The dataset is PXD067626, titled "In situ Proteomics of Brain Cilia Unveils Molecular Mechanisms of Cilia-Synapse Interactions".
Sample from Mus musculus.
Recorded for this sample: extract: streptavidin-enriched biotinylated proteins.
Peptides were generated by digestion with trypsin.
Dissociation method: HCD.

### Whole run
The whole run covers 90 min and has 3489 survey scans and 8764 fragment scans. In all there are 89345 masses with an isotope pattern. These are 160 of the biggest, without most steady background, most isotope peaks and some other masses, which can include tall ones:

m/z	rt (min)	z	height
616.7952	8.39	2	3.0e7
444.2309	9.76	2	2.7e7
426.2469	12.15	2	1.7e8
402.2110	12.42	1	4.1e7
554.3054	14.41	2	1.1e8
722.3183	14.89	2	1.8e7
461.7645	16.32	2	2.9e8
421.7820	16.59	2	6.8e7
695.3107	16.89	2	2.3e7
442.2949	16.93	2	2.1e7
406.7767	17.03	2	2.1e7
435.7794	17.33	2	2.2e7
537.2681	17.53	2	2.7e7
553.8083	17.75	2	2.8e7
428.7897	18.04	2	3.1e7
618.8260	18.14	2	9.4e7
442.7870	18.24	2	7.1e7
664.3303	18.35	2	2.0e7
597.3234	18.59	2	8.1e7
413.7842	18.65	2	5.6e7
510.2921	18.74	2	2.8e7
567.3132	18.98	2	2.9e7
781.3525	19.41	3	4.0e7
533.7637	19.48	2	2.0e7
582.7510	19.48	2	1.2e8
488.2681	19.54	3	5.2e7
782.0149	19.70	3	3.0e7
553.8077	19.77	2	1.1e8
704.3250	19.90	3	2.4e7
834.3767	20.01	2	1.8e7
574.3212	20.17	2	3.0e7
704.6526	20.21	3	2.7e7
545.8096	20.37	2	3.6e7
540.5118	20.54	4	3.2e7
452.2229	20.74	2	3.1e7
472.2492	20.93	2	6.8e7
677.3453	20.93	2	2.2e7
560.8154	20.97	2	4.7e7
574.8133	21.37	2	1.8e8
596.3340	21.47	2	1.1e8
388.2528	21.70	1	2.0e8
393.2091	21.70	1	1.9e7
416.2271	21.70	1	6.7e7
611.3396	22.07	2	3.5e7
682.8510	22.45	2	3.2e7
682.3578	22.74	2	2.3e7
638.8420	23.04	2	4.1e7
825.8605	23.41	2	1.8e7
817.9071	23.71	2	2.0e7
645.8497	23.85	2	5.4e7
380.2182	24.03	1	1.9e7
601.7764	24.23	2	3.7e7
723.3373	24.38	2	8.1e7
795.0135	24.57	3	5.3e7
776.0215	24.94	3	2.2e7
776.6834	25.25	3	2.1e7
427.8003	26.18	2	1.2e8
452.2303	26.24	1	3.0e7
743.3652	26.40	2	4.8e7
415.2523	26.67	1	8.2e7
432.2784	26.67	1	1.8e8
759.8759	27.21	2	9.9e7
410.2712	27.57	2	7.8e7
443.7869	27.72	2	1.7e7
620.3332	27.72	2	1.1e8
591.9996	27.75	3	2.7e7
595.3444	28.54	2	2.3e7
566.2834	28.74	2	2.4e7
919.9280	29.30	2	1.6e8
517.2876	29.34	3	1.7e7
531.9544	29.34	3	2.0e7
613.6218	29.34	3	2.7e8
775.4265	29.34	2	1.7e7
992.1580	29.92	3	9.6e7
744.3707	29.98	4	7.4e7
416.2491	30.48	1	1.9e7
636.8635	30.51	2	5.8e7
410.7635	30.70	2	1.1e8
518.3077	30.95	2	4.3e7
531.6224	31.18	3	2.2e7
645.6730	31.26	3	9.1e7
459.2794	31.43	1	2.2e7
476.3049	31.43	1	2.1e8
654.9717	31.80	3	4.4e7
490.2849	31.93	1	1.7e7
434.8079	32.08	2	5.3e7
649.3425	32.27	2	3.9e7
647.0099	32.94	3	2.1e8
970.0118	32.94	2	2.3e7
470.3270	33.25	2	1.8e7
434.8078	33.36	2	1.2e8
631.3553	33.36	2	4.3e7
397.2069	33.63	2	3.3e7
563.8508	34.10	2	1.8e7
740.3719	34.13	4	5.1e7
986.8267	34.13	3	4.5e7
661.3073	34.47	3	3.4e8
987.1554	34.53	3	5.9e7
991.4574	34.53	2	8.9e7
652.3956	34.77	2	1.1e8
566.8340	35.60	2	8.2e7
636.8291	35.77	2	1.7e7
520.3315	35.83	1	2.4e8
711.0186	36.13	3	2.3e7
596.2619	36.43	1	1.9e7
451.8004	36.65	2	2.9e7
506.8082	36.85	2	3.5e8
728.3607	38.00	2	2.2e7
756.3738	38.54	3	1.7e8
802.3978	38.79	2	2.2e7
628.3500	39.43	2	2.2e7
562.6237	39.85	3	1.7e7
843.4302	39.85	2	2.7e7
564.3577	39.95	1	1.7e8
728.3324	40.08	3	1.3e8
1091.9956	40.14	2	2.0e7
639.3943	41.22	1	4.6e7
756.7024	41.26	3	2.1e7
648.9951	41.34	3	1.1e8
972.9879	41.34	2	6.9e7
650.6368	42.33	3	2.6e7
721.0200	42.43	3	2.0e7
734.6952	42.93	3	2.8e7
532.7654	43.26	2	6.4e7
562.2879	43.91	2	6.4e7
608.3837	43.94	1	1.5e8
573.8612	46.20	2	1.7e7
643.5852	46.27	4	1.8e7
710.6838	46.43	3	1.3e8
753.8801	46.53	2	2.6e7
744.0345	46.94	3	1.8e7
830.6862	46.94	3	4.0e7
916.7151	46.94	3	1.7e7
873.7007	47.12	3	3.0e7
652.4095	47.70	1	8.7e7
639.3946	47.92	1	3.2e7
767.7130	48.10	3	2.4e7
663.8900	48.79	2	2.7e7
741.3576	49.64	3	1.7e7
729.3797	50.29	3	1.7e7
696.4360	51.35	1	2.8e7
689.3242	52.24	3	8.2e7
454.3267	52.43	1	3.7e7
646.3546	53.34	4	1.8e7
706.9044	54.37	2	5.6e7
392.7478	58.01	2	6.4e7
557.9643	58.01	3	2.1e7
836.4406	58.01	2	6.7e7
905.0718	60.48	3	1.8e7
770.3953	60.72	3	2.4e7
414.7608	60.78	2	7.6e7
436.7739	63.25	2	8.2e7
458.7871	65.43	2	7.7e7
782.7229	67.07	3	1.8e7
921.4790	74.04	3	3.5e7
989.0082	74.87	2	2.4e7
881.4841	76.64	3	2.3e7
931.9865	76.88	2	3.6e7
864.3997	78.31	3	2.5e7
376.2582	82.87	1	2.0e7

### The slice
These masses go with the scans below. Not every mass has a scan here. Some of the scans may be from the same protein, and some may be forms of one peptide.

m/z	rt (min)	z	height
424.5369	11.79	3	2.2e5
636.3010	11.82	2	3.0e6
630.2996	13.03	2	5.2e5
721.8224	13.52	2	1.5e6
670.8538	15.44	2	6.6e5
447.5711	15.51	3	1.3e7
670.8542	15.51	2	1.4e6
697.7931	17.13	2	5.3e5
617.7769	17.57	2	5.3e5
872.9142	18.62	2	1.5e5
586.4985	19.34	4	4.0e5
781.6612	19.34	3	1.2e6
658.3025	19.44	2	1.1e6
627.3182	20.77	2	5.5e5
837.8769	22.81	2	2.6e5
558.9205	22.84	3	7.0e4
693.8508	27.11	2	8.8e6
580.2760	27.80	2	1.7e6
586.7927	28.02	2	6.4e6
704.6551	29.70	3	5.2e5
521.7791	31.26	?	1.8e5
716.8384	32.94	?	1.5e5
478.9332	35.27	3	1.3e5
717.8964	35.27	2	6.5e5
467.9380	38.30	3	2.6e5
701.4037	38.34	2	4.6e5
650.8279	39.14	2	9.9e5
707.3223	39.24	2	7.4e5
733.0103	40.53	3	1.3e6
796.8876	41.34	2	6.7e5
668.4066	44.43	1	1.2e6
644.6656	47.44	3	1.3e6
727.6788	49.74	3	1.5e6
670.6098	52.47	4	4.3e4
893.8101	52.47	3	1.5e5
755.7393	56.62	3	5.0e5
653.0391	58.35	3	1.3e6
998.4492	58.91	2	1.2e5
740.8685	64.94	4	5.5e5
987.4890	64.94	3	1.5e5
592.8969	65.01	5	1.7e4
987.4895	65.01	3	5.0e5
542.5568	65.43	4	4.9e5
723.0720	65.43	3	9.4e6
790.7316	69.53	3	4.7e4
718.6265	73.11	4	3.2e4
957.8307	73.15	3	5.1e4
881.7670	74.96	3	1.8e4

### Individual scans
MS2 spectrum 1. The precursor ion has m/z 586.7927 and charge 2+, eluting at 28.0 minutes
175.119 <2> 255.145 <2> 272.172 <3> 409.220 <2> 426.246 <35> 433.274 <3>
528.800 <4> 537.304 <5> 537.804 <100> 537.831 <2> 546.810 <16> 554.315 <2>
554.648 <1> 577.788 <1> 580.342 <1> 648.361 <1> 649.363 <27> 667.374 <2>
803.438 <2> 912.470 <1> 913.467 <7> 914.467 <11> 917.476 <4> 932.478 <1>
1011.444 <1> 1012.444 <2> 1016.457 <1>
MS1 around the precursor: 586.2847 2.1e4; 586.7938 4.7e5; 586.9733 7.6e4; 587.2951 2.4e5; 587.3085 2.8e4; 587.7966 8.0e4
What it could be: {"[TMTpro]-QFS[Phospho]PGPR": 0.99}
Fragment annotation: y1 = 175.119; y2-NH3 = 255.145; y2 = 272.172; y4-NH3 = 409.220; y4 = 426.246; b1 = 433.274; precursor-H3PO4(2+) = 537.804; precursor-H2O(2+) = 577.788; b2 = 580.342; b3-H3PO4 = 649.363; b5-H3PO4 = 803.438

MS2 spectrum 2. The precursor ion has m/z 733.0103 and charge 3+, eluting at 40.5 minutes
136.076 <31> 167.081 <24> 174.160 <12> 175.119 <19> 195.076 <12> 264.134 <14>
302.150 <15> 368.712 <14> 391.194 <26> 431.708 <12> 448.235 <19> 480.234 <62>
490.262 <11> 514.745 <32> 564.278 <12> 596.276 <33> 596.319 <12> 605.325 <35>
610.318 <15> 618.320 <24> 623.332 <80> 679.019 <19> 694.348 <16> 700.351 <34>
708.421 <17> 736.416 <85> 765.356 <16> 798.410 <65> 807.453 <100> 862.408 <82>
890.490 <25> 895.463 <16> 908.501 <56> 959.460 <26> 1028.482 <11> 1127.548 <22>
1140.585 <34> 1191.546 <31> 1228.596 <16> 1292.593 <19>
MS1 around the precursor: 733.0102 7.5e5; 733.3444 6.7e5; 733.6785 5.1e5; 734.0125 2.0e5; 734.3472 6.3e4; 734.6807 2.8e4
What it could be: {"[TMTpro]-SSSGLATYS[Phospho]PPM[Oxidation]GAVSER": 0.99}
Fragment annotation: Imm-Y = 136.076; y1 = 175.119; y3 = 391.194; y8(2+) = 431.708; y9-CH4SO(2+) = 448.235; y9(2+) = 480.234; y4 = 490.262; y10-H3PO4(2+) = 514.745; y11-H3PO4(2+) = 596.276; b4-H2O = 605.325; y6 = 618.320; b4 = 623.332; precursor-H3PO4(3+) = 700.351; a5 = 708.421; b5 = 736.416; y7 = 765.356; y8-CH4SO = 798.410; b6 = 807.453; y8 = 862.408; b7-H2O = 890.490; y9-CH4SO = 895.463; b7 = 908.501; y9 = 959.460; y10-H3PO4 = 1028.482; b9-H3PO4 = 1140.585; y11-H3PO4 = 1191.546; y12-H3PO4 = 1292.593

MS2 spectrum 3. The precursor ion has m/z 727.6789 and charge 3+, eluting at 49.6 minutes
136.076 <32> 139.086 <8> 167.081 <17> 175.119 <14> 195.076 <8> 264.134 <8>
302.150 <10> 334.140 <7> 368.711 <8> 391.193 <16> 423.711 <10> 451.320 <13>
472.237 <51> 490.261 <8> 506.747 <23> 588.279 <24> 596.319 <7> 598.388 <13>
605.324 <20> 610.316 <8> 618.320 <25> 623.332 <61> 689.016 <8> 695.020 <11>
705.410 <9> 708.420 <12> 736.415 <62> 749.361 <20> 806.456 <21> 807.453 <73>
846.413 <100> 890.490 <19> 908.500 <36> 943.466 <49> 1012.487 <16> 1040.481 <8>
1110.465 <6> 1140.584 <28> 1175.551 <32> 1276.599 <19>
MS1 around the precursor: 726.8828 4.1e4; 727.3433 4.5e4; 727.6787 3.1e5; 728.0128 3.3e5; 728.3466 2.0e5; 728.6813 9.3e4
Relative to scan 2, the neutral mass is about 15.99 Da lighter. Recurring here: that scan's b4, b5, b6, b7, y1, y3, y4 and y6. Moved by the same mass, divided by the ion's charge: that scan's y7 to 749.361, y8 to 846.413, y8(2+) to 423.711, y9 to 943.466, y9(2+) to 472.237.
What it could be: {"[TMTpro]-SSSGLATYS[Phospho]PPMGAVSER": 0.99}
Fragment annotation: Imm-Y = 136.076; y1 = 175.119; y3 = 391.193; y8(2+) = 423.711; y9(2+) = 472.237; y4 = 490.261; y10-H3PO4(2+) = 506.747; y11-H3PO4(2+) = 588.279; b4-H2O = 605.324; y6 = 618.320; b4 = 623.332; precursor-H3PO4(3+) = 695.020; a5 = 708.420; b5 = 736.415; y7 = 749.361; b6 = 807.453; y8 = 846.413; b7-H2O = 890.490; b7 = 908.500; y9 = 943.466; y10-H3PO4 = 1012.487; y10 = 1110.465; b9-H3PO4 = 1140.584; y11-H3PO4 = 1175.551; y12-H3PO4 = 1276.599

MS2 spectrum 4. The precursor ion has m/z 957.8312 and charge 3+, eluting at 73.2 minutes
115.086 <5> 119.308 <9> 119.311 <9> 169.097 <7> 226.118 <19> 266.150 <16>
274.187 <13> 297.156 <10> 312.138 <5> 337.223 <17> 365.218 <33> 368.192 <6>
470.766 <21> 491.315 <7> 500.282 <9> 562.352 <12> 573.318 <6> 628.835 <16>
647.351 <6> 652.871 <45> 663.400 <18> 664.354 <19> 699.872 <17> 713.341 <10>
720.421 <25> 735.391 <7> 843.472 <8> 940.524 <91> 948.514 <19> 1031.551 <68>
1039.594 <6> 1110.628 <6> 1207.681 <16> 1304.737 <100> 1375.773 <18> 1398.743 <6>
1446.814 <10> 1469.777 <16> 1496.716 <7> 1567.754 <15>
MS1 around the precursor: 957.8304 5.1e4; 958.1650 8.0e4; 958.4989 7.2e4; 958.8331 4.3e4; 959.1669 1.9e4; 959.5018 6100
What it could be: {"[TMTpro]-SVATGPMT[Phospho]PQAAAPPAVPPVFPEVR": 0.99}
Fragment annotation: int AP = 169.097; int PQ = 226.118; int APP = 266.150; y2 = 274.187; int PQA = 297.156; int PPAV = 365.218; int PQAA = 368.192; y8(2+) = 470.766; b2 = 491.315; y4 = 500.282; b3 = 562.352; y5 = 647.351; y12(2+) = 652.871; b4 = 663.400; b5 = 720.421; y7 = 843.472; y8 = 940.524; b7 = 948.514; b8-H3PO4 = 1031.551; y9 = 1039.594; y10 = 1110.628; y11 = 1207.681; y12 = 1304.737; y13 = 1375.773; b12-H3PO4 = 1398.743; y14 = 1446.814; b13-H3PO4 = 1469.777; b12 = 1496.716; b13 = 1567.754

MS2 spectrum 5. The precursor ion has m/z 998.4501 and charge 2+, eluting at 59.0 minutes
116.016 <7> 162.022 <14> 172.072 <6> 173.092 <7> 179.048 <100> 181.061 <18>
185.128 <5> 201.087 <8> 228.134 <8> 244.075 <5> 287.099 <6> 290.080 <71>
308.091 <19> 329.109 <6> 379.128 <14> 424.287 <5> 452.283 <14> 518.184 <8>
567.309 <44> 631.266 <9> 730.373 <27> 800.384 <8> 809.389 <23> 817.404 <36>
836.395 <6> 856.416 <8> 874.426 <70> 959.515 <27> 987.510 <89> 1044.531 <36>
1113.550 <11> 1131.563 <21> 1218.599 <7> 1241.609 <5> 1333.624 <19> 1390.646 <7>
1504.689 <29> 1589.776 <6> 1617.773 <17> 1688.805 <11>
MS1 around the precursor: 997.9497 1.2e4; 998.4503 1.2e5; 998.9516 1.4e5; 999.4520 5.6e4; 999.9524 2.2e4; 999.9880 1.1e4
What it could be: {"[TMTpro]-FDYSGIGSSDGNLAEC[Carbamidomethyl]": 0.99}
Fragment annotation: int GN = 172.072; int AE-CO = 173.092; y1 = 179.048; int LA = 185.128; int AE = 201.087; int NL = 228.134; int DGN = 287.099; y2-H2O = 290.080; y2 = 308.091; y3 = 379.128; a1 = 424.287; b1 = 452.283; b2 = 567.309; b3 = 730.373; b4 = 817.404; b5-H2O = 856.416; b5 = 874.426; a6 = 959.515; b6 = 987.510; b7 = 1044.531; b8-H2O = 1113.550; b8 = 1131.563; b9 = 1218.599; b10 = 1333.624; b11 = 1390.646; b12 = 1504.689; a13 = 1589.776; b13 = 1617.773; b14 = 1688.805

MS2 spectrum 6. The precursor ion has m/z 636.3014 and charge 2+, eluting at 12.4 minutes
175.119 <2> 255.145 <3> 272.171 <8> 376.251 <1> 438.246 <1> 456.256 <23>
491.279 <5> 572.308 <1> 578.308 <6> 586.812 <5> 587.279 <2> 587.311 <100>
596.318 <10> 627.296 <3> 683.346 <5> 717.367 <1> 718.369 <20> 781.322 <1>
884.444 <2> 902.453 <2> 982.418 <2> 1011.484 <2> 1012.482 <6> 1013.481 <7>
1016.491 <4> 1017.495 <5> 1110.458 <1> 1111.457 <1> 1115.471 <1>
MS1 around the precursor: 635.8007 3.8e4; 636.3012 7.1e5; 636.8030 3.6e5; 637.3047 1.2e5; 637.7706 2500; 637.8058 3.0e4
What it could be: {"[TMTpro]-ADSAS[Phospho]PSPR": 0.98}
Fragment annotation: y1 = 175.119; y2-NH3 = 255.145; y2 = 272.171; b1 = 376.251; y4-H2O = 438.246; y4 = 456.256; b2 = 491.279; b3 = 578.308; precursor-H3PO4(2+) = 587.311; y6-H3PO4 = 596.318; precursor-H2O(2+) = 627.296; y7-H3PO4 = 683.346; b5-H3PO4 = 718.369; y7 = 781.322; b7-H3PO4 = 902.453; b7-H2O = 982.418

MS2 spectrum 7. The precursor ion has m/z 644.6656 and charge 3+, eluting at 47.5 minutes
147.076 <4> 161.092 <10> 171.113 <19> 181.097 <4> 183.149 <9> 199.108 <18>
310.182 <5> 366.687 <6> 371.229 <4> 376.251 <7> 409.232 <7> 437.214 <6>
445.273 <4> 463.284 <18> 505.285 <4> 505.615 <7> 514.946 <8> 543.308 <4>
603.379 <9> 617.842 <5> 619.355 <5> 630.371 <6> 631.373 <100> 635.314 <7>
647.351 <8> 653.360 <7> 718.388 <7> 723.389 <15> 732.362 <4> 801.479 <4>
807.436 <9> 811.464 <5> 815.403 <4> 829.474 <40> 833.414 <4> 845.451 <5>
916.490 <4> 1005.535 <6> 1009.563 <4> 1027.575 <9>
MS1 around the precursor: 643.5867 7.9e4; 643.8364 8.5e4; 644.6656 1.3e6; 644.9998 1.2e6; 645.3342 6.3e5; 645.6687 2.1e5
What it could be: no confident match

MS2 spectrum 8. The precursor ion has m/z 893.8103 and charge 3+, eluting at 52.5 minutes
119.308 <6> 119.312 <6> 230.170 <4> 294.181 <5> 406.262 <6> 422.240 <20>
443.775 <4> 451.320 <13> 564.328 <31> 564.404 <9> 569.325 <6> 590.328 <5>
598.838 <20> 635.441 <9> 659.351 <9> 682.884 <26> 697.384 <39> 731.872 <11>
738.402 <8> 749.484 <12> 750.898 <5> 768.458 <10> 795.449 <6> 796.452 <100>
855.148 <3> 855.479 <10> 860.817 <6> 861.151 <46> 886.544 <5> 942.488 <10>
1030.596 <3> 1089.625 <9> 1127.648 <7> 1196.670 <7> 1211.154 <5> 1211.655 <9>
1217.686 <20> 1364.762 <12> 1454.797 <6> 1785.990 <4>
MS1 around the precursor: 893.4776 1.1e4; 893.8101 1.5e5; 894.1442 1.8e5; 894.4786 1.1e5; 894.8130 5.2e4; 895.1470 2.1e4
What it could be: {"[TMTpro]-TYQVPPVQPAS[Phospho]PGSHNALK[TMTpro]": 0.99}
Fragment annotation: int VPP = 294.181; b1 = 406.262; int QVPP = 422.240; y5(2+) = 443.775; y1 = 451.320; y8(2+) = 564.328; y2 = 564.404; b2 = 569.325; int PPVQPA = 590.328; y9-H3PO4(2+) = 598.838; y3 = 635.441; y11-H3PO4(2+) = 682.884; b3 = 697.384; y11(2+) = 731.872; y4 = 749.484; a4 = 768.458; b4 = 796.452; precursor-H3PO4(3+) = 861.151; y5 = 886.544; y15(2+) = 942.488; y7 = 1030.596; b7 = 1089.625; y8 = 1127.648; y9-H3PO4 = 1196.670; b8 = 1217.686; y11-H3PO4 = 1364.762; b11-H3PO4 = 1454.797; y15-H3PO4 = 1785.990

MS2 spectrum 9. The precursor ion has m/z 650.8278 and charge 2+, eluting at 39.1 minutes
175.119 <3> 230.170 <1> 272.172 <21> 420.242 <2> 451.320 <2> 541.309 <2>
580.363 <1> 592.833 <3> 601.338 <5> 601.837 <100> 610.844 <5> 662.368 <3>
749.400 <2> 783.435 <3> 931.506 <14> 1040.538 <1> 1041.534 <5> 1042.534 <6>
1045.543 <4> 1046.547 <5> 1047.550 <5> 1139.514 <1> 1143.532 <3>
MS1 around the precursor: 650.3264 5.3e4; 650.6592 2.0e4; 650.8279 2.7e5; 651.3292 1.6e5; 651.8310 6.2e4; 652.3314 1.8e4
What it could be: {"[TMTpro]-DLESLS[Phospho]PR": 0.98}
Fragment annotation: y1 = 175.119; y2 = 272.172; b1 = 420.242; y5-H3PO4 = 541.309; precursor-H3PO4(2+) = 601.837; b3 = 662.368; b4 = 749.400; y7-H3PO4 = 783.435; b6-H3PO4 = 931.506

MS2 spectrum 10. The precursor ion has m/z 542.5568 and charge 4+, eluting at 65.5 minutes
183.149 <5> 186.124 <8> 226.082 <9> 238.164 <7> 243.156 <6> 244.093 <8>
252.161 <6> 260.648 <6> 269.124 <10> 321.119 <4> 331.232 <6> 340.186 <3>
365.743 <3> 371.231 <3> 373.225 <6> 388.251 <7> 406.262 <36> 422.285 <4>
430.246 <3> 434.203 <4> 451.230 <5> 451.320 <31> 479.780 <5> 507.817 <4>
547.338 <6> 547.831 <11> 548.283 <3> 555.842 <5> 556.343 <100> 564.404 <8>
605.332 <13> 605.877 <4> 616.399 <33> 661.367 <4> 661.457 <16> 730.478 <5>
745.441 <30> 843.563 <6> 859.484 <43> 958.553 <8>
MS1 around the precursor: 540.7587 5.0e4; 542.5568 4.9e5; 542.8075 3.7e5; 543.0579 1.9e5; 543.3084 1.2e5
What it could be: {"[TMTpro]-TPLENVPGNLS[Phospho]PIK[TMTpro]": 0.99}
Fragment annotation: int EN-H2O = 226.082; int EN = 244.093; int PGN = 269.124; y3(2+) = 331.232; int PLE = 340.186; y4-H3PO4(2+) = 365.743; b1 = 406.262; y5-H3PO4(2+) = 422.285; y1 = 451.320; y7-H3PO4(2+) = 507.817; y8-H3PO4(2+) = 556.343; y2 = 564.404; y8(2+) = 605.332; y9-H3PO4(2+) = 605.877; b3 = 616.399; y3 = 661.457; y4-H3PO4 = 730.478; b4 = 745.441; y5-H3PO4 = 843.563; b5 = 859.484; b6 = 958.553

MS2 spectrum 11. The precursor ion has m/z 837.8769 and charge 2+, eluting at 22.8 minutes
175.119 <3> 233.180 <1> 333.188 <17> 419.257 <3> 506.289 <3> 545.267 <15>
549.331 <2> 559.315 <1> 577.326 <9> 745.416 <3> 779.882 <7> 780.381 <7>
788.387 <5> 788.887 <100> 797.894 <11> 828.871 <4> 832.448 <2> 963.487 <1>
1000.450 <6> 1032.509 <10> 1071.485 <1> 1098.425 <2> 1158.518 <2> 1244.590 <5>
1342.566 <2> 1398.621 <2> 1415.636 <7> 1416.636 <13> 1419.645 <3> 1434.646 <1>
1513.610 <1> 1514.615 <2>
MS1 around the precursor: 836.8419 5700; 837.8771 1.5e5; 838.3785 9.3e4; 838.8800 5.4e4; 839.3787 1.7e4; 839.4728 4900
What it could be: {"[TMTpro]-NSAPASMS[Phospho]PDGTR": 0.99}
Fragment annotation: y1 = 175.119; y3 = 333.188; b1 = 419.257; b2 = 506.289; y5 = 545.267; a3 = 549.331; b3-H2O = 559.315; b3 = 577.326; b5 = 745.416; precursor-H3PO4(2+) = 788.887; precursor-H2O(2+) = 828.871; b6 = 832.448; b7 = 963.487; y10-H3PO4 = 1000.450; b8-H3PO4 = 1032.509; y11-H3PO4 = 1071.485; y10 = 1098.425; y12-H3PO4 = 1158.518; b10-H3PO4 = 1244.590; b10 = 1342.566

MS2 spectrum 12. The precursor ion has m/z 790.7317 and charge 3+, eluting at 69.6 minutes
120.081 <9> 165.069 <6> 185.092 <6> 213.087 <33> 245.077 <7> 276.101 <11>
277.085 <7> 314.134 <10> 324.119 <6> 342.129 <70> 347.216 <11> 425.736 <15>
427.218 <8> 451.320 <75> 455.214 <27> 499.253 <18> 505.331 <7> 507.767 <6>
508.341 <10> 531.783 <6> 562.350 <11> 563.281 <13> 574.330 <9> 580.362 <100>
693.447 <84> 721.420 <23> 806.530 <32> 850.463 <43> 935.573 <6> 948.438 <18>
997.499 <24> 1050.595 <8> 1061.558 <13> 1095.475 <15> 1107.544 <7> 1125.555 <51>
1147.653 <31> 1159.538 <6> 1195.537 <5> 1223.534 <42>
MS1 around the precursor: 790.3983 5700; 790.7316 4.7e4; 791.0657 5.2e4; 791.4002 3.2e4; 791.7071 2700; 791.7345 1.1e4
What it could be: {"[TMTpro]-SLS[Phospho]FEM[Oxidation]QPDELLEK[TMTpro]": 0.95, "[TMTpro]-S[Phospho]LSFEM[Oxidation]QPDELLEK[TMTpro]": 0.05}
Positional isomers that this scan does not fully resolve.
Fragment annotation for the first candidate: Imm-F = 120.081; int PD-CO = 185.092; int PD = 213.087; int DE = 245.077; int M[Oxidation]Q = 276.101; int EM[Oxidation] = 277.085; int PDE-H2O = 324.119; int PDE = 342.129; y1 = 451.320; int PDEL = 455.214; b2 = 505.331; y2-H2O = 562.350; y7(2+) = 574.330; y2 = 580.362; y3 = 693.447; b4-H3PO4 = 721.420; y4 = 806.530; b5-H3PO4 = 850.463; y5 = 935.573; b5 = 948.438; b6-H3PO4 = 997.499; y6 = 1050.595; b6 = 1095.475; b7-H3PO4 = 1125.555; y7 = 1147.653; b7-CH4SO = 1159.538; a7 = 1195.537; b7 = 1223.534

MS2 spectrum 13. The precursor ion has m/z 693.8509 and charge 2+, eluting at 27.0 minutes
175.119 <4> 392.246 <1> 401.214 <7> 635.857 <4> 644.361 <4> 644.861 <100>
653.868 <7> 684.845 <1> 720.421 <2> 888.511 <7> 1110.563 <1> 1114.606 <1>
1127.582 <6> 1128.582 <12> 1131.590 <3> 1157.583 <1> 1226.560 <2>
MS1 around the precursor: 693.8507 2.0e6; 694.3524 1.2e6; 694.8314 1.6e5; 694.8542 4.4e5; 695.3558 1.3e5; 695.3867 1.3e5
What it could be: {"[TMTpro]-SISQVS[Phospho]PER": 0.98}
Fragment annotation: y1 = 175.119; b1 = 392.246; y3 = 401.214; precursor-H3PO4(2+) = 644.861; precursor-H2O(2+) = 684.845; b4 = 720.421; b6-H3PO4 = 888.511; b8-H3PO4 = 1114.606

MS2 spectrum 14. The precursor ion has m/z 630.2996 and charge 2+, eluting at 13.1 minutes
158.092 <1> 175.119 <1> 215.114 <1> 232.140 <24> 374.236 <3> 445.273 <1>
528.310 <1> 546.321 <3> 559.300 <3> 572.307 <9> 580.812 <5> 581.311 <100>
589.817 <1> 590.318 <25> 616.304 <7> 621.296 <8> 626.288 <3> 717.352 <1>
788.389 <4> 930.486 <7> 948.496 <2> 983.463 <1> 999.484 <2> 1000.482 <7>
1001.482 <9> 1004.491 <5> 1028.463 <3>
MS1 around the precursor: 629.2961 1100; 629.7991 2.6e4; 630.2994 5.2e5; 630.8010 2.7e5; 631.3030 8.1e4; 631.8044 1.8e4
What it could be: {"[TMTpro]-S[Phospho]ATPATDGR": 0.99}
Fragment annotation: y1-NH3 = 158.092; y1 = 175.119; y2-NH3 = 215.114; y2 = 232.140; b2-H3PO4 = 445.273; b3-H3PO4 = 546.321; precursor-H3PO4(2+) = 581.311; y6 = 616.304; precursor-H2O(2+) = 621.296; b3-H2O = 626.288; y7 = 717.352; y8 = 788.389; b7-H3PO4 = 930.486; b7 = 1028.463

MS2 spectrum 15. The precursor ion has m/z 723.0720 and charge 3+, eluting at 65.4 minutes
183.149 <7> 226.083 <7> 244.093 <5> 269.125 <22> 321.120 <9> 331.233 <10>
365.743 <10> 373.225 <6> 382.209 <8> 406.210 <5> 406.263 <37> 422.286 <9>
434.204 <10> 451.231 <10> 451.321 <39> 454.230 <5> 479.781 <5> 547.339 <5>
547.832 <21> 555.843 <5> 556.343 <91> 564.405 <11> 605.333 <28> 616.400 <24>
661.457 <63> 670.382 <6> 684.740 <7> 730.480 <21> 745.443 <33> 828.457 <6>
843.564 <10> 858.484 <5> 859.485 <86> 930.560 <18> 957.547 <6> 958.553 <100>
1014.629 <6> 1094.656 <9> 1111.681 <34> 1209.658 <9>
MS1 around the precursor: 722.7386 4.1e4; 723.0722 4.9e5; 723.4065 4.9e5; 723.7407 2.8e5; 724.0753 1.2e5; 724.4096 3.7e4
The same neutral mass as scan 10, in a different charge state and at about the same time. The peaks in common include that scan's b4, b5, b6, y1, y2, y3, y3(2+) and y8(2+).
What it could be: {"[TMTpro]-TPLENVPGNLS[Phospho]PIK[TMTpro]": 0.99}
Fragment annotation: int EN-H2O = 226.083; int EN = 244.093; int PGN = 269.125; y3(2+) = 331.233; y4-H3PO4(2+) = 365.743; int PGNL = 382.209; b1 = 406.263; y5-H3PO4(2+) = 422.286; y1 = 451.321; int PLEN = 454.230; y8-H3PO4(2+) = 556.343; y2 = 564.405; y8(2+) = 605.333; b3 = 616.400; y3 = 661.457; y4-H3PO4 = 730.480; b4 = 745.443; y4 = 828.457; y5-H3PO4 = 843.564; b5 = 859.485; a6 = 930.560; b6 = 958.553; y7-H3PO4 = 1014.629; y8-H3PO4 = 1111.681; y8 = 1209.658

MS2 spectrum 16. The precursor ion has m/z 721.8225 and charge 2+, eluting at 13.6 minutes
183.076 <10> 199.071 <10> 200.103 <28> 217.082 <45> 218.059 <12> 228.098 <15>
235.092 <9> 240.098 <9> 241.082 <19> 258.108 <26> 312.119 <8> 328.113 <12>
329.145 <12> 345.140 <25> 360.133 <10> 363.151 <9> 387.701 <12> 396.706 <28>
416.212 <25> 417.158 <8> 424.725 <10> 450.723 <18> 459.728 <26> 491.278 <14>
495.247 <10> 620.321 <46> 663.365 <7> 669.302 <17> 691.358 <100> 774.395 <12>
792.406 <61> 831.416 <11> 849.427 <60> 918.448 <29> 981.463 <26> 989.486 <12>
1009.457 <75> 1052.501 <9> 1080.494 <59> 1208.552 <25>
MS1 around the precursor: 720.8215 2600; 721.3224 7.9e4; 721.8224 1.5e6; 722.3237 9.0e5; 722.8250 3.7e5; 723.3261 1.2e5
What it could be: {"[TMTpro]-GEEATGC[Carbamidomethyl]AQES": 0.99}
Fragment annotation: int AQ = 200.103; y2-H2O = 217.082; int GC[Carbamidomethyl] = 218.059; y2 = 235.092; int QE-H2O = 240.098; int QE = 258.108; int AQE = 329.145; y3-H2O = 345.140; int C[Carbamidomethyl]AQ = 360.133; y3 = 363.151; y4-NH3 = 417.158; b2 = 491.278; b3 = 620.321; a4 = 663.365; b4 = 691.358; b5-H2O = 774.395; b5 = 792.406; b6-H2O = 831.416; b6 = 849.427; a7 = 981.463; b7 = 1009.457; a8 = 1052.501; b8 = 1080.494; b9 = 1208.552

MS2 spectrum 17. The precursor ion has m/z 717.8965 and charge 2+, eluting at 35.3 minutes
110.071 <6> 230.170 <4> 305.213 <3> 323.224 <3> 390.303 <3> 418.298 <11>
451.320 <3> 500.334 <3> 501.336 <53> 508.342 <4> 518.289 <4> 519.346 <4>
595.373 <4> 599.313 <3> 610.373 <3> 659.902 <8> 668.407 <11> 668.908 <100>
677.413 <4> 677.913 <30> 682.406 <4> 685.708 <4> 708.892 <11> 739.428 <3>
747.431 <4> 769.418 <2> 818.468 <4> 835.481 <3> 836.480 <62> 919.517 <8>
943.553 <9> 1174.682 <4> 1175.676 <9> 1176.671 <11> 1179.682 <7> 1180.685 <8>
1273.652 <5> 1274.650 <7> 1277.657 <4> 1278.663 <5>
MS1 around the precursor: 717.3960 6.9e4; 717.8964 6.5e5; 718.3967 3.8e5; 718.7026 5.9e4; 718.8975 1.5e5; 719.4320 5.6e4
What it could be: {"[TMTpro]-LT[Phospho]PGSSGK[TMTpro]": 0.99}
Fragment annotation: intact tag = 305.213; a1 = 390.303; b1 = 418.298; y1 = 451.320; b2-H3PO4 = 501.336; y2 = 508.342; y3 = 595.373; b2 = 599.313; precursor-H3PO4(2+) = 668.908; y4 = 682.406; precursor-H2O(2+) = 708.892; y5 = 739.428; y6-H2O = 818.468; y6 = 836.480; y7-H3PO4 = 919.517

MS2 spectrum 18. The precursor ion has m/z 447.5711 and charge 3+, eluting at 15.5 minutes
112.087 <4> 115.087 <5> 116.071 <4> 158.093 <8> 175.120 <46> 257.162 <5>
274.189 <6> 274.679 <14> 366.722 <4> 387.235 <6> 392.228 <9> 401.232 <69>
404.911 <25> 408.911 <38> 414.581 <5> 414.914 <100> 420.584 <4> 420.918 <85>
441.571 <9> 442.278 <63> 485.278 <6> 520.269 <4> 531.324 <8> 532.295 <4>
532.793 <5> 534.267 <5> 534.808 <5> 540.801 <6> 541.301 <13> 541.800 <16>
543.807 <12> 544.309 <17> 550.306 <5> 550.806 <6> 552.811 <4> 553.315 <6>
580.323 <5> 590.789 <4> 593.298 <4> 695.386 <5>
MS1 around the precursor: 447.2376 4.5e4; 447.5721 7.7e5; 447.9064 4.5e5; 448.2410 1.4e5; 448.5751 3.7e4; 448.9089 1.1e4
What it could be: {"[TMTpro]-SRPSS[Phospho]PAVR": 0.98}
Fragment annotation: Imm-R-NH3 = 112.087; y1-NH3 = 158.093; y1 = 175.120; y2-NH3 = 257.162; y2 = 274.189; b2(2+) = 274.679; b4(2+) = 366.722; b5-H3PO4(2+) = 401.232; precursor-H3PO4(3+) = 414.914; precursor-H2O(3+) = 441.571; y4 = 442.278; b7-H3PO4(2+) = 485.278; b2-NH3 = 531.324; b7(2+) = 534.267; b8-H3PO4(2+) = 534.808; y7-H3PO4 = 695.386

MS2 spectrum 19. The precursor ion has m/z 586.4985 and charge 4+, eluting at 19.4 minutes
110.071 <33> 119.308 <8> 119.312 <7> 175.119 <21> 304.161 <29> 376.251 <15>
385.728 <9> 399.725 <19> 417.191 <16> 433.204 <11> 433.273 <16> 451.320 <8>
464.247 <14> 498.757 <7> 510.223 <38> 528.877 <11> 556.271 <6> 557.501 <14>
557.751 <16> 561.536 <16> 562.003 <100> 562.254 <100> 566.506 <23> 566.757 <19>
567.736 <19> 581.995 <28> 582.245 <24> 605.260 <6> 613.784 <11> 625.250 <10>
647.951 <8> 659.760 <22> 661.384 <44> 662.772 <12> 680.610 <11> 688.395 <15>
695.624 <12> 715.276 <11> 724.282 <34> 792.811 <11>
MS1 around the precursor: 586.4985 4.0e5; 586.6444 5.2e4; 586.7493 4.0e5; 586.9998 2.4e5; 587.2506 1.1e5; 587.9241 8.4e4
What it could be: {"[TMTpro]-QLDHES[Phospho]DDADREDEER": 0.99}
Fragment annotation: Imm-H = 110.071; y1 = 175.119; y2 = 304.161; b4(2+) = 399.725; y6(2+) = 417.191; y3 = 433.204; b1 = 433.273; b5(2+) = 464.247; b6-H3PO4(2+) = 498.757; y8(2+) = 510.223; b7-H3PO4(2+) = 556.271; y13(3+) = 561.536; precursor-H3PO4(4+) = 562.003; precursor-H3PO4(4+)+i = 562.254; y9(2+) = 567.736; precursor-H2O(4+) = 581.995; precursor-NH3(4+) = 582.245; b7(2+) = 605.260; b8-H3PO4(2+) = 613.784; y10(2+) = 625.250; y11-H3PO4(2+) = 659.760; b3 = 661.384; b8(2+) = 662.772; b14(3+) = 680.610; y12-H3PO4(2+) = 724.282; y13-H3PO4(2+) = 792.811

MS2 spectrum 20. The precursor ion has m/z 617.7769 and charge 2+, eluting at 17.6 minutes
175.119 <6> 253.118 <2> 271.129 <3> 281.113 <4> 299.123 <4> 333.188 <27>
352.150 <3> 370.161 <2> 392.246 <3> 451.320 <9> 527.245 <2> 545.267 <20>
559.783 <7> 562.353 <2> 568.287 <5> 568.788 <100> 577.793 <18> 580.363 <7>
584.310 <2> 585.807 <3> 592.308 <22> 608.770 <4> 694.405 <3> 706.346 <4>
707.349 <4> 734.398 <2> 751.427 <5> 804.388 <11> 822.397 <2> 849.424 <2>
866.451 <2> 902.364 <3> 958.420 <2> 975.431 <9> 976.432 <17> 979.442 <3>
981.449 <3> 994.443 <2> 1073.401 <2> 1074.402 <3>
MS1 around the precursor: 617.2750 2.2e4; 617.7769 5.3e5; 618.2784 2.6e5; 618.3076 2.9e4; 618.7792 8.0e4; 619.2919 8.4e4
Relative to scan 11, this peptide measures about 440.20 Da lighter. Recurring here: that scan's y1, y3 and y5. Moved by the same mass: that scan's b6 to 392.246 (b1 here), b10 to 902.364 (b5 here).
What it could be: {"[TMTpro]-SMS[Phospho]PDGTR": 0.95}
Fragment annotation: y1 = 175.119; y3 = 333.188; b1 = 392.246; y5 = 545.267; precursor-H3PO4(2+) = 568.788; b3-H3PO4 = 592.308; precursor-H2O(2+) = 608.770; b5-H3PO4 = 804.388; b5 = 902.364

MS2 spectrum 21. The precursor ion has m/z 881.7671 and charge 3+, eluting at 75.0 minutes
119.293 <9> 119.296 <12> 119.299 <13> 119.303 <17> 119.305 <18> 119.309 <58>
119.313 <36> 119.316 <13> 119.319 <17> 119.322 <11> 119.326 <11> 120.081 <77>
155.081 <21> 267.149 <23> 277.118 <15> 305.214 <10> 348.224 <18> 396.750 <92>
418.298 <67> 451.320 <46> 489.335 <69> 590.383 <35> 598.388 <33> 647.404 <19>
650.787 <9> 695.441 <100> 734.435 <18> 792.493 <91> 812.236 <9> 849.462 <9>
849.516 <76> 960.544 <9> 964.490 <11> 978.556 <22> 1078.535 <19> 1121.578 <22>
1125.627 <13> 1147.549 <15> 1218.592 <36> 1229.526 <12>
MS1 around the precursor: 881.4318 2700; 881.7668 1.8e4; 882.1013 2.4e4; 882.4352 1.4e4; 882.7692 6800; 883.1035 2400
What it could be: {"[TMTpro]-LATGSDDNC[Trioxidation]AAFFEGPPFK[TMTpro]": 0.90}
Fragment annotation: Imm-F = 120.081; int GP = 155.081; int FE = 277.118; intact tag = 305.214; y3(2+) = 348.224; y4(2+) = 396.750; b1 = 418.298; y1 = 451.320; b2 = 489.335; b3 = 590.383; y2 = 598.388; b4 = 647.404; y3 = 695.441; b5 = 734.435; y4 = 792.493; b6 = 849.462; y5 = 849.516; y6-H2O = 960.544; b7 = 964.490; y6 = 978.556; b8 = 1078.535; y7 = 1125.627; b9 = 1229.526

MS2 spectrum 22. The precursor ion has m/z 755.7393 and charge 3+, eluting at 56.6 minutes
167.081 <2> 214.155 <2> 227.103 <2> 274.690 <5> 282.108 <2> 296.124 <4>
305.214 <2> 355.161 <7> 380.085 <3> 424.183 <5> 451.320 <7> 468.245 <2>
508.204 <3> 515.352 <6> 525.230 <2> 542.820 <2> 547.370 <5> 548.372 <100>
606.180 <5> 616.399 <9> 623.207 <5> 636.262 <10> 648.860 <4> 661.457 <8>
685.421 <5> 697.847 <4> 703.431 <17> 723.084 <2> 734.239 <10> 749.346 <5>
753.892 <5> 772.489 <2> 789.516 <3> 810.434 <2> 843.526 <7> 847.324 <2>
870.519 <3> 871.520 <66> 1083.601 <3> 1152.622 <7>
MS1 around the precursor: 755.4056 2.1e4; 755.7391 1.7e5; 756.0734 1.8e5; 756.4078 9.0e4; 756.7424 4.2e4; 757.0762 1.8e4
What it could be: {"[TMTpro]-PLTSPAPDS[Phospho]PEQIPK[TMTpro]": 0.99}
Fragment annotation: int PE = 227.103; y2(2+) = 274.690; intact tag = 305.214; int PEQ = 355.161; int PDS[Phospho] = 380.085; y1 = 451.320; int PEQI = 468.245; b2 = 515.352; y7-H3PO4(2+) = 542.820; y2 = 548.372; int PDS[Phospho]PE = 606.180; b3 = 616.399; y9-H3PO4(2+) = 648.860; y3 = 661.457; b4-H2O = 685.421; y9(2+) = 697.847; b4 = 703.431; precursor-H3PO4(3+) = 723.084; int PDS[Phospho]PEQ = 734.239; y4-NH3 = 772.489; y4 = 789.516; a6 = 843.526; b6 = 871.520; b8 = 1083.601; b9-H3PO4 = 1152.622

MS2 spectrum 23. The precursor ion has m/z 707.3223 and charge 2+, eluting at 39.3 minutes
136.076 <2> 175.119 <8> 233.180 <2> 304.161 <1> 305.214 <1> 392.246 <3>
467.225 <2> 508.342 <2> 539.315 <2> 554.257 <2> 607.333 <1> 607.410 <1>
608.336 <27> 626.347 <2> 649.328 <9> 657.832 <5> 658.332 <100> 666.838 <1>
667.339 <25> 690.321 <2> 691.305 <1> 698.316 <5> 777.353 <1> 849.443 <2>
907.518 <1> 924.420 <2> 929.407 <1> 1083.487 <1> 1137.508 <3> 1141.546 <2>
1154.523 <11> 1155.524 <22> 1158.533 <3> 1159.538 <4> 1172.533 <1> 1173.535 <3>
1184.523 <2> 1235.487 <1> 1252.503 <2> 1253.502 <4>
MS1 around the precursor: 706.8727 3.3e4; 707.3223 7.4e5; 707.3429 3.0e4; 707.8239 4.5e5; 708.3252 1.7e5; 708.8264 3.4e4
What it could be: {"[TMTpro]-SFS[Phospho]PGSYER": 0.95}
Fragment annotation: Imm-Y = 136.076; y1 = 175.119; y2 = 304.161; intact tag = 305.214; b1 = 392.246; y3 = 467.225; b2 = 539.315; y4 = 554.257; b3-H3PO4 = 608.336; precursor-H3PO4(2+) = 658.332; y6-H2O = 690.321; y6-NH3 = 691.305; precursor-H2O(2+) = 698.316; y7-H3PO4 = 777.353; b6-H3PO4 = 849.443; y8-H3PO4 = 924.420; b6-H2O = 929.407; b8-H3PO4 = 1141.546

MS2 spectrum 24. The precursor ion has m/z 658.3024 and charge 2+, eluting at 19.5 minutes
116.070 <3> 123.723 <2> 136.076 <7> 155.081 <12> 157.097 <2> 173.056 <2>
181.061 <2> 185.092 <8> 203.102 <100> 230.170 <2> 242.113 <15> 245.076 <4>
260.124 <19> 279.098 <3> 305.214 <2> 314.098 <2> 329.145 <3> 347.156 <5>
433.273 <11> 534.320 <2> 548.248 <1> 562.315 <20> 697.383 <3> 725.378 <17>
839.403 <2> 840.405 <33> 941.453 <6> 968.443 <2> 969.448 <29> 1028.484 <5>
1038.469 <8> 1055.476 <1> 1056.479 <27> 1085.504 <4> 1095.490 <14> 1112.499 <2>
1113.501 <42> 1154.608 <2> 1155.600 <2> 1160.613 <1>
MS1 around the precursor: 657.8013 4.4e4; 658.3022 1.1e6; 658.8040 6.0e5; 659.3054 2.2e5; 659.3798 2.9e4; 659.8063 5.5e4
What it could be: {"[TMTpro]-QEYDESGPS": 0.99}
Fragment annotation: Imm-Y = 136.076; int GP = 155.081; y2-H2O = 185.092; y2 = 203.102; y3-H2O = 242.113; int DE = 245.076; y3 = 260.124; int YD = 279.098; intact tag = 305.214; y4-H2O = 329.145; y4 = 347.156; b1 = 433.273; a2 = 534.320; b2 = 562.315; a3 = 697.383; b3 = 725.378; b4 = 840.405; a5 = 941.453; b5 = 969.448; a6 = 1028.484; b6-H2O = 1038.469; b6 = 1056.479; a7 = 1085.504; b7-H2O = 1095.490; b7 = 1113.501

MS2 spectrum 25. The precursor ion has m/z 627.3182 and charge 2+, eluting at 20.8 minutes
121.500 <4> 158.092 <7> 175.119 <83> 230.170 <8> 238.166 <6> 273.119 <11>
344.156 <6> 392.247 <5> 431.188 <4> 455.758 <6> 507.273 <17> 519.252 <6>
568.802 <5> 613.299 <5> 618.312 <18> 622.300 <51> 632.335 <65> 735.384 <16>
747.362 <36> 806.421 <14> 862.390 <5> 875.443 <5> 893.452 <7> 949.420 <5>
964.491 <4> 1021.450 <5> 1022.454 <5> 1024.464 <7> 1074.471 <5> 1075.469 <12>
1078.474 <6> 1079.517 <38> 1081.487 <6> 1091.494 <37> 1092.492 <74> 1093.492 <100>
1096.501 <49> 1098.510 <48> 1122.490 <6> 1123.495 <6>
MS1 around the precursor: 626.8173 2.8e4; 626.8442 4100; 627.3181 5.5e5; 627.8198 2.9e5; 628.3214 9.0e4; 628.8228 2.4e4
What it could be: {"[TMTpro]-SDDIASADR": 0.99}
Fragment annotation: y1-NH3 = 158.092; y1 = 175.119; y2-NH3 = 273.119; y3-NH3 = 344.156; b1 = 392.247; y4-NH3 = 431.188; b2 = 507.273; y5 = 519.252; precursor-H2O(2+) = 618.312; b3 = 622.300; y6 = 632.335; b4 = 735.384; y7 = 747.362; b5 = 806.421; y8 = 862.390; b6-H2O = 875.443; b6 = 893.452; b7 = 964.491; b8 = 1079.517

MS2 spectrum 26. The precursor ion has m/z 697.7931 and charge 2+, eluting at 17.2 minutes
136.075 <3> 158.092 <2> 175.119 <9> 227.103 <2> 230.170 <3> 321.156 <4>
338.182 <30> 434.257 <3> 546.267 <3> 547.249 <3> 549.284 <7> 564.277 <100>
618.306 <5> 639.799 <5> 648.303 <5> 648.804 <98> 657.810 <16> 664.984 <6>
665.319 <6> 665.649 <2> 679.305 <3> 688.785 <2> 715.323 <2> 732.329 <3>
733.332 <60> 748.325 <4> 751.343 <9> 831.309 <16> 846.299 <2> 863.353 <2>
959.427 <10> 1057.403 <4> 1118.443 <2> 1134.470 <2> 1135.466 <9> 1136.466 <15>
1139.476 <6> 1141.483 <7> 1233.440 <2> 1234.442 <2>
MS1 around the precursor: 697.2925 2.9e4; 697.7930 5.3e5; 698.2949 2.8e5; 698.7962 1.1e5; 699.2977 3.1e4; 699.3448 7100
What it could be: {"[TMTpro]-EDS[Phospho]DPEYR": 0.99}
Fragment annotation: Imm-Y = 136.075; y1-NH3 = 158.092; y1 = 175.119; int PE = 227.103; y2-NH3 = 321.156; y2 = 338.182; b1 = 434.257; y4-H2O = 546.267; y4-NH3 = 547.249; b2 = 549.284; y4 = 564.277; b3-H3PO4 = 618.306; precursor-H3PO4(2+) = 648.804; y5 = 679.305; precursor-H2O(2+) = 688.785; b4-H3PO4 = 733.332; y6-H3PO4 = 748.325; b4 = 831.309; y6 = 846.299; y7-H3PO4 = 863.353; b6-H3PO4 = 959.427; b6 = 1057.403

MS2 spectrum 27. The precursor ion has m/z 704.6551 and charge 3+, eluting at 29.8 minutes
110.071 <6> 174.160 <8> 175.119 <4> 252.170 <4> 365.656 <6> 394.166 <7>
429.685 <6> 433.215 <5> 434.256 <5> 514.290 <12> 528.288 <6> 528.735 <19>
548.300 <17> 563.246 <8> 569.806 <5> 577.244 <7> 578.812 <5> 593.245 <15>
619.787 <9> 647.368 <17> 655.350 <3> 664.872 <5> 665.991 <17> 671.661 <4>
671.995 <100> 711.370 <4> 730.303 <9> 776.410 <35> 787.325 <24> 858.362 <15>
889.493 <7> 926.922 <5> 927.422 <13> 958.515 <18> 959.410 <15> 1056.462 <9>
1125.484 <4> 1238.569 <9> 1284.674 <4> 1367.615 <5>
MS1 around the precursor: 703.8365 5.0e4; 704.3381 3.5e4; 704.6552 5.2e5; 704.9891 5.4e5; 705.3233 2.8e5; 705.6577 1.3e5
What it could be: {"[TMTpro]-ENVELS[Phospho]PTAGHC[Carbamidomethyl]NSGR": 0.99}
Fragment annotation: Imm-H = 110.071; y1 = 175.119; y6(2+) = 365.656; y7(2+) = 394.166; y8(2+) = 429.685; y4 = 433.215; b1 = 434.256; y10(2+) = 528.735; b2 = 548.300; y11-H3PO4(2+) = 563.246; y5 = 593.245; y12-H3PO4(2+) = 619.787; b3 = 647.368; precursor-H3PO4(3+) = 671.995; b11-H3PO4(2+) = 711.370; y6 = 730.303; b4 = 776.410; y7 = 787.325; y8 = 858.362; b5 = 889.493; b6-H3PO4 = 958.515; y9 = 959.410; y10 = 1056.462; y11-H3PO4 = 1125.484; y12-H3PO4 = 1238.569; b10-H3PO4 = 1284.674; y13-H3PO4 = 1367.615

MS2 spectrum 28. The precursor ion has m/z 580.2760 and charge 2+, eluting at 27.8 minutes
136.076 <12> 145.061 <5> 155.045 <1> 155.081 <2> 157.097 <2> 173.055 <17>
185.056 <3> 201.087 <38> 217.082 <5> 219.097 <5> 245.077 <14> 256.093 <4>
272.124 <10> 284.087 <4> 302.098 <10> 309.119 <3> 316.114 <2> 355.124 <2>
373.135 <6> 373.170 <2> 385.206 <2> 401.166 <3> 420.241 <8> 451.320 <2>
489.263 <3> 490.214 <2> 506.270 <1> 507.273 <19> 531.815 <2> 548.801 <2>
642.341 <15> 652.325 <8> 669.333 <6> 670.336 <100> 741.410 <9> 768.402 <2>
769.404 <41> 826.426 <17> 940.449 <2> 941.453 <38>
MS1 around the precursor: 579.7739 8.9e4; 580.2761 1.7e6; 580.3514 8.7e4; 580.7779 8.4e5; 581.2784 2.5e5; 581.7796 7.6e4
What it could be: {"[TMTpro]-DSYVGDEA": 0.99}
Fragment annotation: Imm-Y = 136.076; int GD-CO = 145.061; int VG = 157.097; int GD = 173.055; y2-H2O = 201.087; int DE-CO = 217.082; y2 = 219.097; int DE = 245.077; int VGD = 272.124; int GDE-H2O = 284.087; int GDE = 302.098; y3-H2O = 316.114; y4-H2O = 373.135; int VGDE = 401.166; b1 = 420.241; b2-H2O = 489.263; y5 = 490.214; b2 = 507.273; a3 = 642.341; b3-H2O = 652.325; b3 = 670.336; a4 = 741.410; b4 = 769.404; b5 = 826.426; b6 = 941.453

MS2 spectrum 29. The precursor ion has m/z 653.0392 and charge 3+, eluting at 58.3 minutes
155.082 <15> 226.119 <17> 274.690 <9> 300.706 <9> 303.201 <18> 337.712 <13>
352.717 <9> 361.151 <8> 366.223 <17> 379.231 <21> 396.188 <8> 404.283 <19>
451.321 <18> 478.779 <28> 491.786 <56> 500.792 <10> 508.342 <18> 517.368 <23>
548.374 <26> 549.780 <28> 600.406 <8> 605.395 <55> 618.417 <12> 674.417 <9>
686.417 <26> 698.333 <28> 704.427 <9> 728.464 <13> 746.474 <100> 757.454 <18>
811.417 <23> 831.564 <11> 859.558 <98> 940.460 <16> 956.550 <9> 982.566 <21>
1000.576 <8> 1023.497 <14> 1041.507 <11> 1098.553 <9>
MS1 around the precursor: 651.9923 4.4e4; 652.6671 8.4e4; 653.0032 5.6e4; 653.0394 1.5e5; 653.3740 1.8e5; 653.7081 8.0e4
What it could be: {"[TMTpro]-VITQIPGATS[Phospho]PGK[TMTpro]": 0.98}
Fragment annotation: int PG = 155.082; int PGA = 226.119; y3(2+) = 303.201; y4-H3PO4(2+) = 337.712; b1 = 404.283; y1 = 451.321; y8-H3PO4(2+) = 500.792; y2 = 508.342; b2 = 517.368; y8(2+) = 549.780; b3-H2O = 600.406; y3 = 605.395; b3 = 618.417; y4-H3PO4 = 674.417; b4-H2O = 728.464; b4 = 746.474; a5 = 831.564; b5 = 859.558; y8-H3PO4 = 1000.576; y8 = 1098.553

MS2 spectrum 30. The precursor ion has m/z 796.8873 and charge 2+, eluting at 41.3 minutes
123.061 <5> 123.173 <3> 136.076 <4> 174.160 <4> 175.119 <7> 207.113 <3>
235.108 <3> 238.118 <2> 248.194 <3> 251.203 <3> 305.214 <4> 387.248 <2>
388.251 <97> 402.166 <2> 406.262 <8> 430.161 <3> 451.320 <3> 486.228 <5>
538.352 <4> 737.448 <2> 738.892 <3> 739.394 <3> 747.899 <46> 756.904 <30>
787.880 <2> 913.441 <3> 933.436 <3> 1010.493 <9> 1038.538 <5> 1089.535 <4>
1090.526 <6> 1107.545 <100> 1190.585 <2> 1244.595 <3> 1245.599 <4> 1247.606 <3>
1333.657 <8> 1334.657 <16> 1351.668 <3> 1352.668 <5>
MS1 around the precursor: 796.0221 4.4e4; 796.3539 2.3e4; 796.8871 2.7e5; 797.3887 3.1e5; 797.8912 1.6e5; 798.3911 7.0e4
What it could be: {"[TMTpro]-T[Phospho]PPPYSVYER": 0.70}
Fragment annotation: Imm-Y = 136.076; y1 = 175.119; intact tag = 305.214; b1 = 486.228; precursor-H3PO4(2+) = 747.899; precursor-H2O(2+) = 787.880; y7 = 913.441; y8 = 1010.493; y9-H2O = 1089.535; y9-NH3 = 1090.526; y9 = 1107.545

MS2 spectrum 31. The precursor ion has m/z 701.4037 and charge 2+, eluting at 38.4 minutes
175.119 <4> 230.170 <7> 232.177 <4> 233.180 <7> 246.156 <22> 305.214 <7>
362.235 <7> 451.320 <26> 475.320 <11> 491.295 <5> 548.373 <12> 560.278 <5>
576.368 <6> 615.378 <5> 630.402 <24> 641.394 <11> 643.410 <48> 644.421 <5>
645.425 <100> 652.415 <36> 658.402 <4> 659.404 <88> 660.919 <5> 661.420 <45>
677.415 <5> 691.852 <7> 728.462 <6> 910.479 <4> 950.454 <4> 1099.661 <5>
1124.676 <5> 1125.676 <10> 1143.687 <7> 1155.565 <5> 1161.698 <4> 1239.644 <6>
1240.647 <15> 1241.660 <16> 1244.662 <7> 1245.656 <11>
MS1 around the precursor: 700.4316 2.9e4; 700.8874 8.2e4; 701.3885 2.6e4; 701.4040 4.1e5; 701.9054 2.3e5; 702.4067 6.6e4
What it could be: {"[TMTpro]-GITT[Phospho]PPK[TMTpro]": 0.99}
Fragment annotation: intact tag = 305.214; b1 = 362.235; y1 = 451.320; b2 = 475.320; y2 = 548.373; b3 = 576.368; y3 = 645.425; precursor-H3PO4(2+) = 652.415; b4-H3PO4 = 659.404; y4-H3PO4 = 728.462

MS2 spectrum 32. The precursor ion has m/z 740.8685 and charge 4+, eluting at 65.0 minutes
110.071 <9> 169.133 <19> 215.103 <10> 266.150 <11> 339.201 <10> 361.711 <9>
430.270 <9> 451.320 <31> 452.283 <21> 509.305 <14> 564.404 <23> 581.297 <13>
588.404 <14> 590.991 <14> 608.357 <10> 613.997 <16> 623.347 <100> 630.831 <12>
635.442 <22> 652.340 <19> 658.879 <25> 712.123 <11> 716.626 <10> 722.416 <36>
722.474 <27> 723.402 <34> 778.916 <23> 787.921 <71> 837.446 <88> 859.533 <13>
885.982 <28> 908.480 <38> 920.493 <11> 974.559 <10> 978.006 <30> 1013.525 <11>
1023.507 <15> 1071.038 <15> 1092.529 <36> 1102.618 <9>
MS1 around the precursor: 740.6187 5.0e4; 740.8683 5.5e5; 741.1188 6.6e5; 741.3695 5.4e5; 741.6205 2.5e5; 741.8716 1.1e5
What it could be: {"[TMTpro]-FGNVDADS[Phospho]PVEETIQDHSALK[TMTpro]": 0.99}
Fragment annotation: Imm-H = 110.071; int VD = 215.103; y5(2+) = 430.270; y1 = 451.320; b1 = 452.283; b2 = 509.305; y2 = 564.404; y13(3+) = 590.991; y8(2+) = 608.357; b3 = 623.347; y3 = 635.442; y9(2+) = 658.879; b4 = 722.416; y4 = 722.474; y10(2+) = 723.402; y11-H2O(2+) = 778.916; y11(2+) = 787.921; b5 = 837.446; y5 = 859.533; y13(2+) = 885.982; b6 = 908.480; y14-H3PO4(2+) = 920.493; y6 = 974.559; y15-H3PO4(2+) = 978.006; y16-H3PO4(2+) = 1013.525; b7 = 1023.507; y17-H3PO4(2+) = 1071.038; b8-H3PO4 = 1092.529; y7 = 1102.618

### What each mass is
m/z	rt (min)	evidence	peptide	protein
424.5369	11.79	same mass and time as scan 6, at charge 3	[TMTpro]-ADSAS[Phospho]PSPR	Gprin1
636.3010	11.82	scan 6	[TMTpro]-ADSAS[Phospho]PSPR	Gprin1
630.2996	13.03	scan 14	[TMTpro]-S[Phospho]ATPATDGR	Camkv
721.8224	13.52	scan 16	[TMTpro]-GEEATGC[Carbamidomethyl]AQES	Camkv
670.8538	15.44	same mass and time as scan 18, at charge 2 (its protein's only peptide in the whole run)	[TMTpro]-SRPSS[Phospho]PAVR	Zranb2 (rests on one peptide)
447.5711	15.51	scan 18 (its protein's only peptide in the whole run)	[TMTpro]-SRPSS[Phospho]PAVR	Zranb2 (rests on one peptide)
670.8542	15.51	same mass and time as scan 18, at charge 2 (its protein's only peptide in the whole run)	[TMTpro]-SRPSS[Phospho]PAVR	Zranb2 (rests on one peptide)
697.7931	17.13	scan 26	[TMTpro]-EDS[Phospho]DPEYR	Wdr7
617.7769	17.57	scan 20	[TMTpro]-SMS[Phospho]PDGTR	Dock4
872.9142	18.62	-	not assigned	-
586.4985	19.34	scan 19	[TMTpro]-QLDHES[Phospho]DDADREDEER	Dmxl2
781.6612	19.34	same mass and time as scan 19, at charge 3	[TMTpro]-QLDHES[Phospho]DDADREDEER	Dmxl2
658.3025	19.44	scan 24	[TMTpro]-QEYDESGPS	Actg1 (or a close relative)
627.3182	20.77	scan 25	[TMTpro]-SDDIASADR	Camkv
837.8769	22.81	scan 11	[TMTpro]-NSAPASMS[Phospho]PDGTR	Dock4
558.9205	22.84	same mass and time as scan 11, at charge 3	[TMTpro]-NSAPASMS[Phospho]PDGTR	Dock4
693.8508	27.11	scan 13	[TMTpro]-SISQVS[Phospho]PER	Pi4ka
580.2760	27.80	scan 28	[TMTpro]-DSYVGDEA	Actg1 (or a close relative)
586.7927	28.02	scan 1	[TMTpro]-QFS[Phospho]PGPR	Nbea
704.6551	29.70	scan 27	[TMTpro]-ENVELS[Phospho]PTAGHC[Carbamidomethyl]NSGR	Nf1
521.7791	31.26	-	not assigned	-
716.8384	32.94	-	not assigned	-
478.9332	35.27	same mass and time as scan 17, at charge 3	[TMTpro]-LT[Phospho]PGSSGK[TMTpro]	Gprin1
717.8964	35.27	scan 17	[TMTpro]-LT[Phospho]PGSSGK[TMTpro]	Gprin1
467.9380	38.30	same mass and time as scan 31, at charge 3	[TMTpro]-GITT[Phospho]PPK[TMTpro]	Nf1
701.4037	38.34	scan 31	[TMTpro]-GITT[Phospho]PPK[TMTpro]	Nf1
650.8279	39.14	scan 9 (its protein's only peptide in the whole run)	[TMTpro]-DLESLS[Phospho]PR	Fam131b (rests on one peptide)
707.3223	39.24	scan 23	[TMTpro]-SFS[Phospho]PGSYER	Nf1
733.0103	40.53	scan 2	[TMTpro]-SSSGLATYS[Phospho]PPM[Oxidation]GAVSER	Nf1
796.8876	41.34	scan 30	[TMTpro]-T[Phospho]PPPYSVYER (uncertain)	Dock4, if the peptide is right
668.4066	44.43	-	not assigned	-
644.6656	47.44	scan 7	not assigned	-
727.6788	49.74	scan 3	[TMTpro]-SSSGLATYS[Phospho]PPMGAVSER	Nf1
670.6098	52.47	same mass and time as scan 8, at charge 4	[TMTpro]-TYQVPPVQPAS[Phospho]PGSHNALK[TMTpro]	Wdr7
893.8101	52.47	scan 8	[TMTpro]-TYQVPPVQPAS[Phospho]PGSHNALK[TMTpro]	Wdr7
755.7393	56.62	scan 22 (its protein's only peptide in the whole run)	[TMTpro]-PLTSPAPDS[Phospho]PEQIPK[TMTpro]	Ripor1 (rests on one peptide)
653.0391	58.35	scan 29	[TMTpro]-VITQIPGATS[Phospho]PGK[TMTpro]	Gprin1
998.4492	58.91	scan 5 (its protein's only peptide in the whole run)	[TMTpro]-FDYSGIGSSDGNLAEC[Carbamidomethyl]	Abhd10 (rests on one peptide)
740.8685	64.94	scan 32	[TMTpro]-FGNVDADS[Phospho]PVEETIQDHSALK[TMTpro]	Dmxl2
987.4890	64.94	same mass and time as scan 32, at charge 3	[TMTpro]-FGNVDADS[Phospho]PVEETIQDHSALK[TMTpro]	Dmxl2
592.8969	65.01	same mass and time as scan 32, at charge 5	[TMTpro]-FGNVDADS[Phospho]PVEETIQDHSALK[TMTpro]	Dmxl2
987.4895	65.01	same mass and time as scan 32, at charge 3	[TMTpro]-FGNVDADS[Phospho]PVEETIQDHSALK[TMTpro]	Dmxl2
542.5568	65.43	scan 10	[TMTpro]-TPLENVPGNLS[Phospho]PIK[TMTpro]	Nbea
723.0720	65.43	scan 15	[TMTpro]-TPLENVPGNLS[Phospho]PIK[TMTpro]	Nbea
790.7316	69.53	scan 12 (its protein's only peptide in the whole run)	[TMTpro]-SLS[Phospho]FEM[Oxidation]QPDELLEK[TMTpro] (site uncertain)	Ivns1abp (rests on one peptide)
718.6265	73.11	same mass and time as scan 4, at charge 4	[TMTpro]-SVATGPMT[Phospho]PQAAAPPAVPPVFPEVR	Gprin1
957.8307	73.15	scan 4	[TMTpro]-SVATGPMT[Phospho]PQAAAPPAVPPVFPEVR	Gprin1
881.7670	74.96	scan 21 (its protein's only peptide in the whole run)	[TMTpro]-LATGSDDNC[Trioxidation]AAFFEGPPFK[TMTpro]	Wdr1 (rests on one peptide)

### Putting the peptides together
- Scans 1, 10 and 15: 2 peptides of Neurobeachin (Nbea, Q9EPN1). These scans cover residues 1309-1315 and 1509-1522 of its 2936 residues.
- Scans 2, 3, 23, 27 and 31: 4 peptides of Neurofibromin (Nf1, Q04690). These scans cover residues 858-875, 2188-2196, 2564-2570 and 2799-2814 of its 2841 residues.
- Scans 4, 6, 17 and 29: 4 peptides of G protein-regulated inducer of neurite outgrowth 1 (Gprin1, Q3UNH4). These scans cover residues 255-262, 567-579, 616-624 and 788-812 of its 932 residues.
- Scans 8 and 26: 2 peptides of WD repeat-containing protein 7 (Wdr7, Q920I9). These scans cover residues 774-781 and 1445-1463 of its 1489 residues.
- Scans 11 and 20: 2 peptides of Dedicator of cytokinesis protein 4 (Dock4, P59764). These scans cover residues 1622-1634 of its 1978 residues. Scan 30 may belong here too.
- Scans 14, 16 and 25: 3 peptides of CaM kinase-like vesicle-associated protein (Camkv, Q3UHL1). These scans cover residues 387-395, 436-444 and 496-506 of its 512 residues.
- Scans 19 and 32: 2 peptides of DmX-like protein 2 (Dmxl2, Q8BPN8). These scans cover residues 418-433 and 1281-1301 of its 3032 residues.
- Scans 24 and 28: 2 peptides of Actin, cytoplasmic 2 (Actg1, P63260). These scans cover residues 51-58 and 360-368 of its 375 residues. Each could also come from a close relative.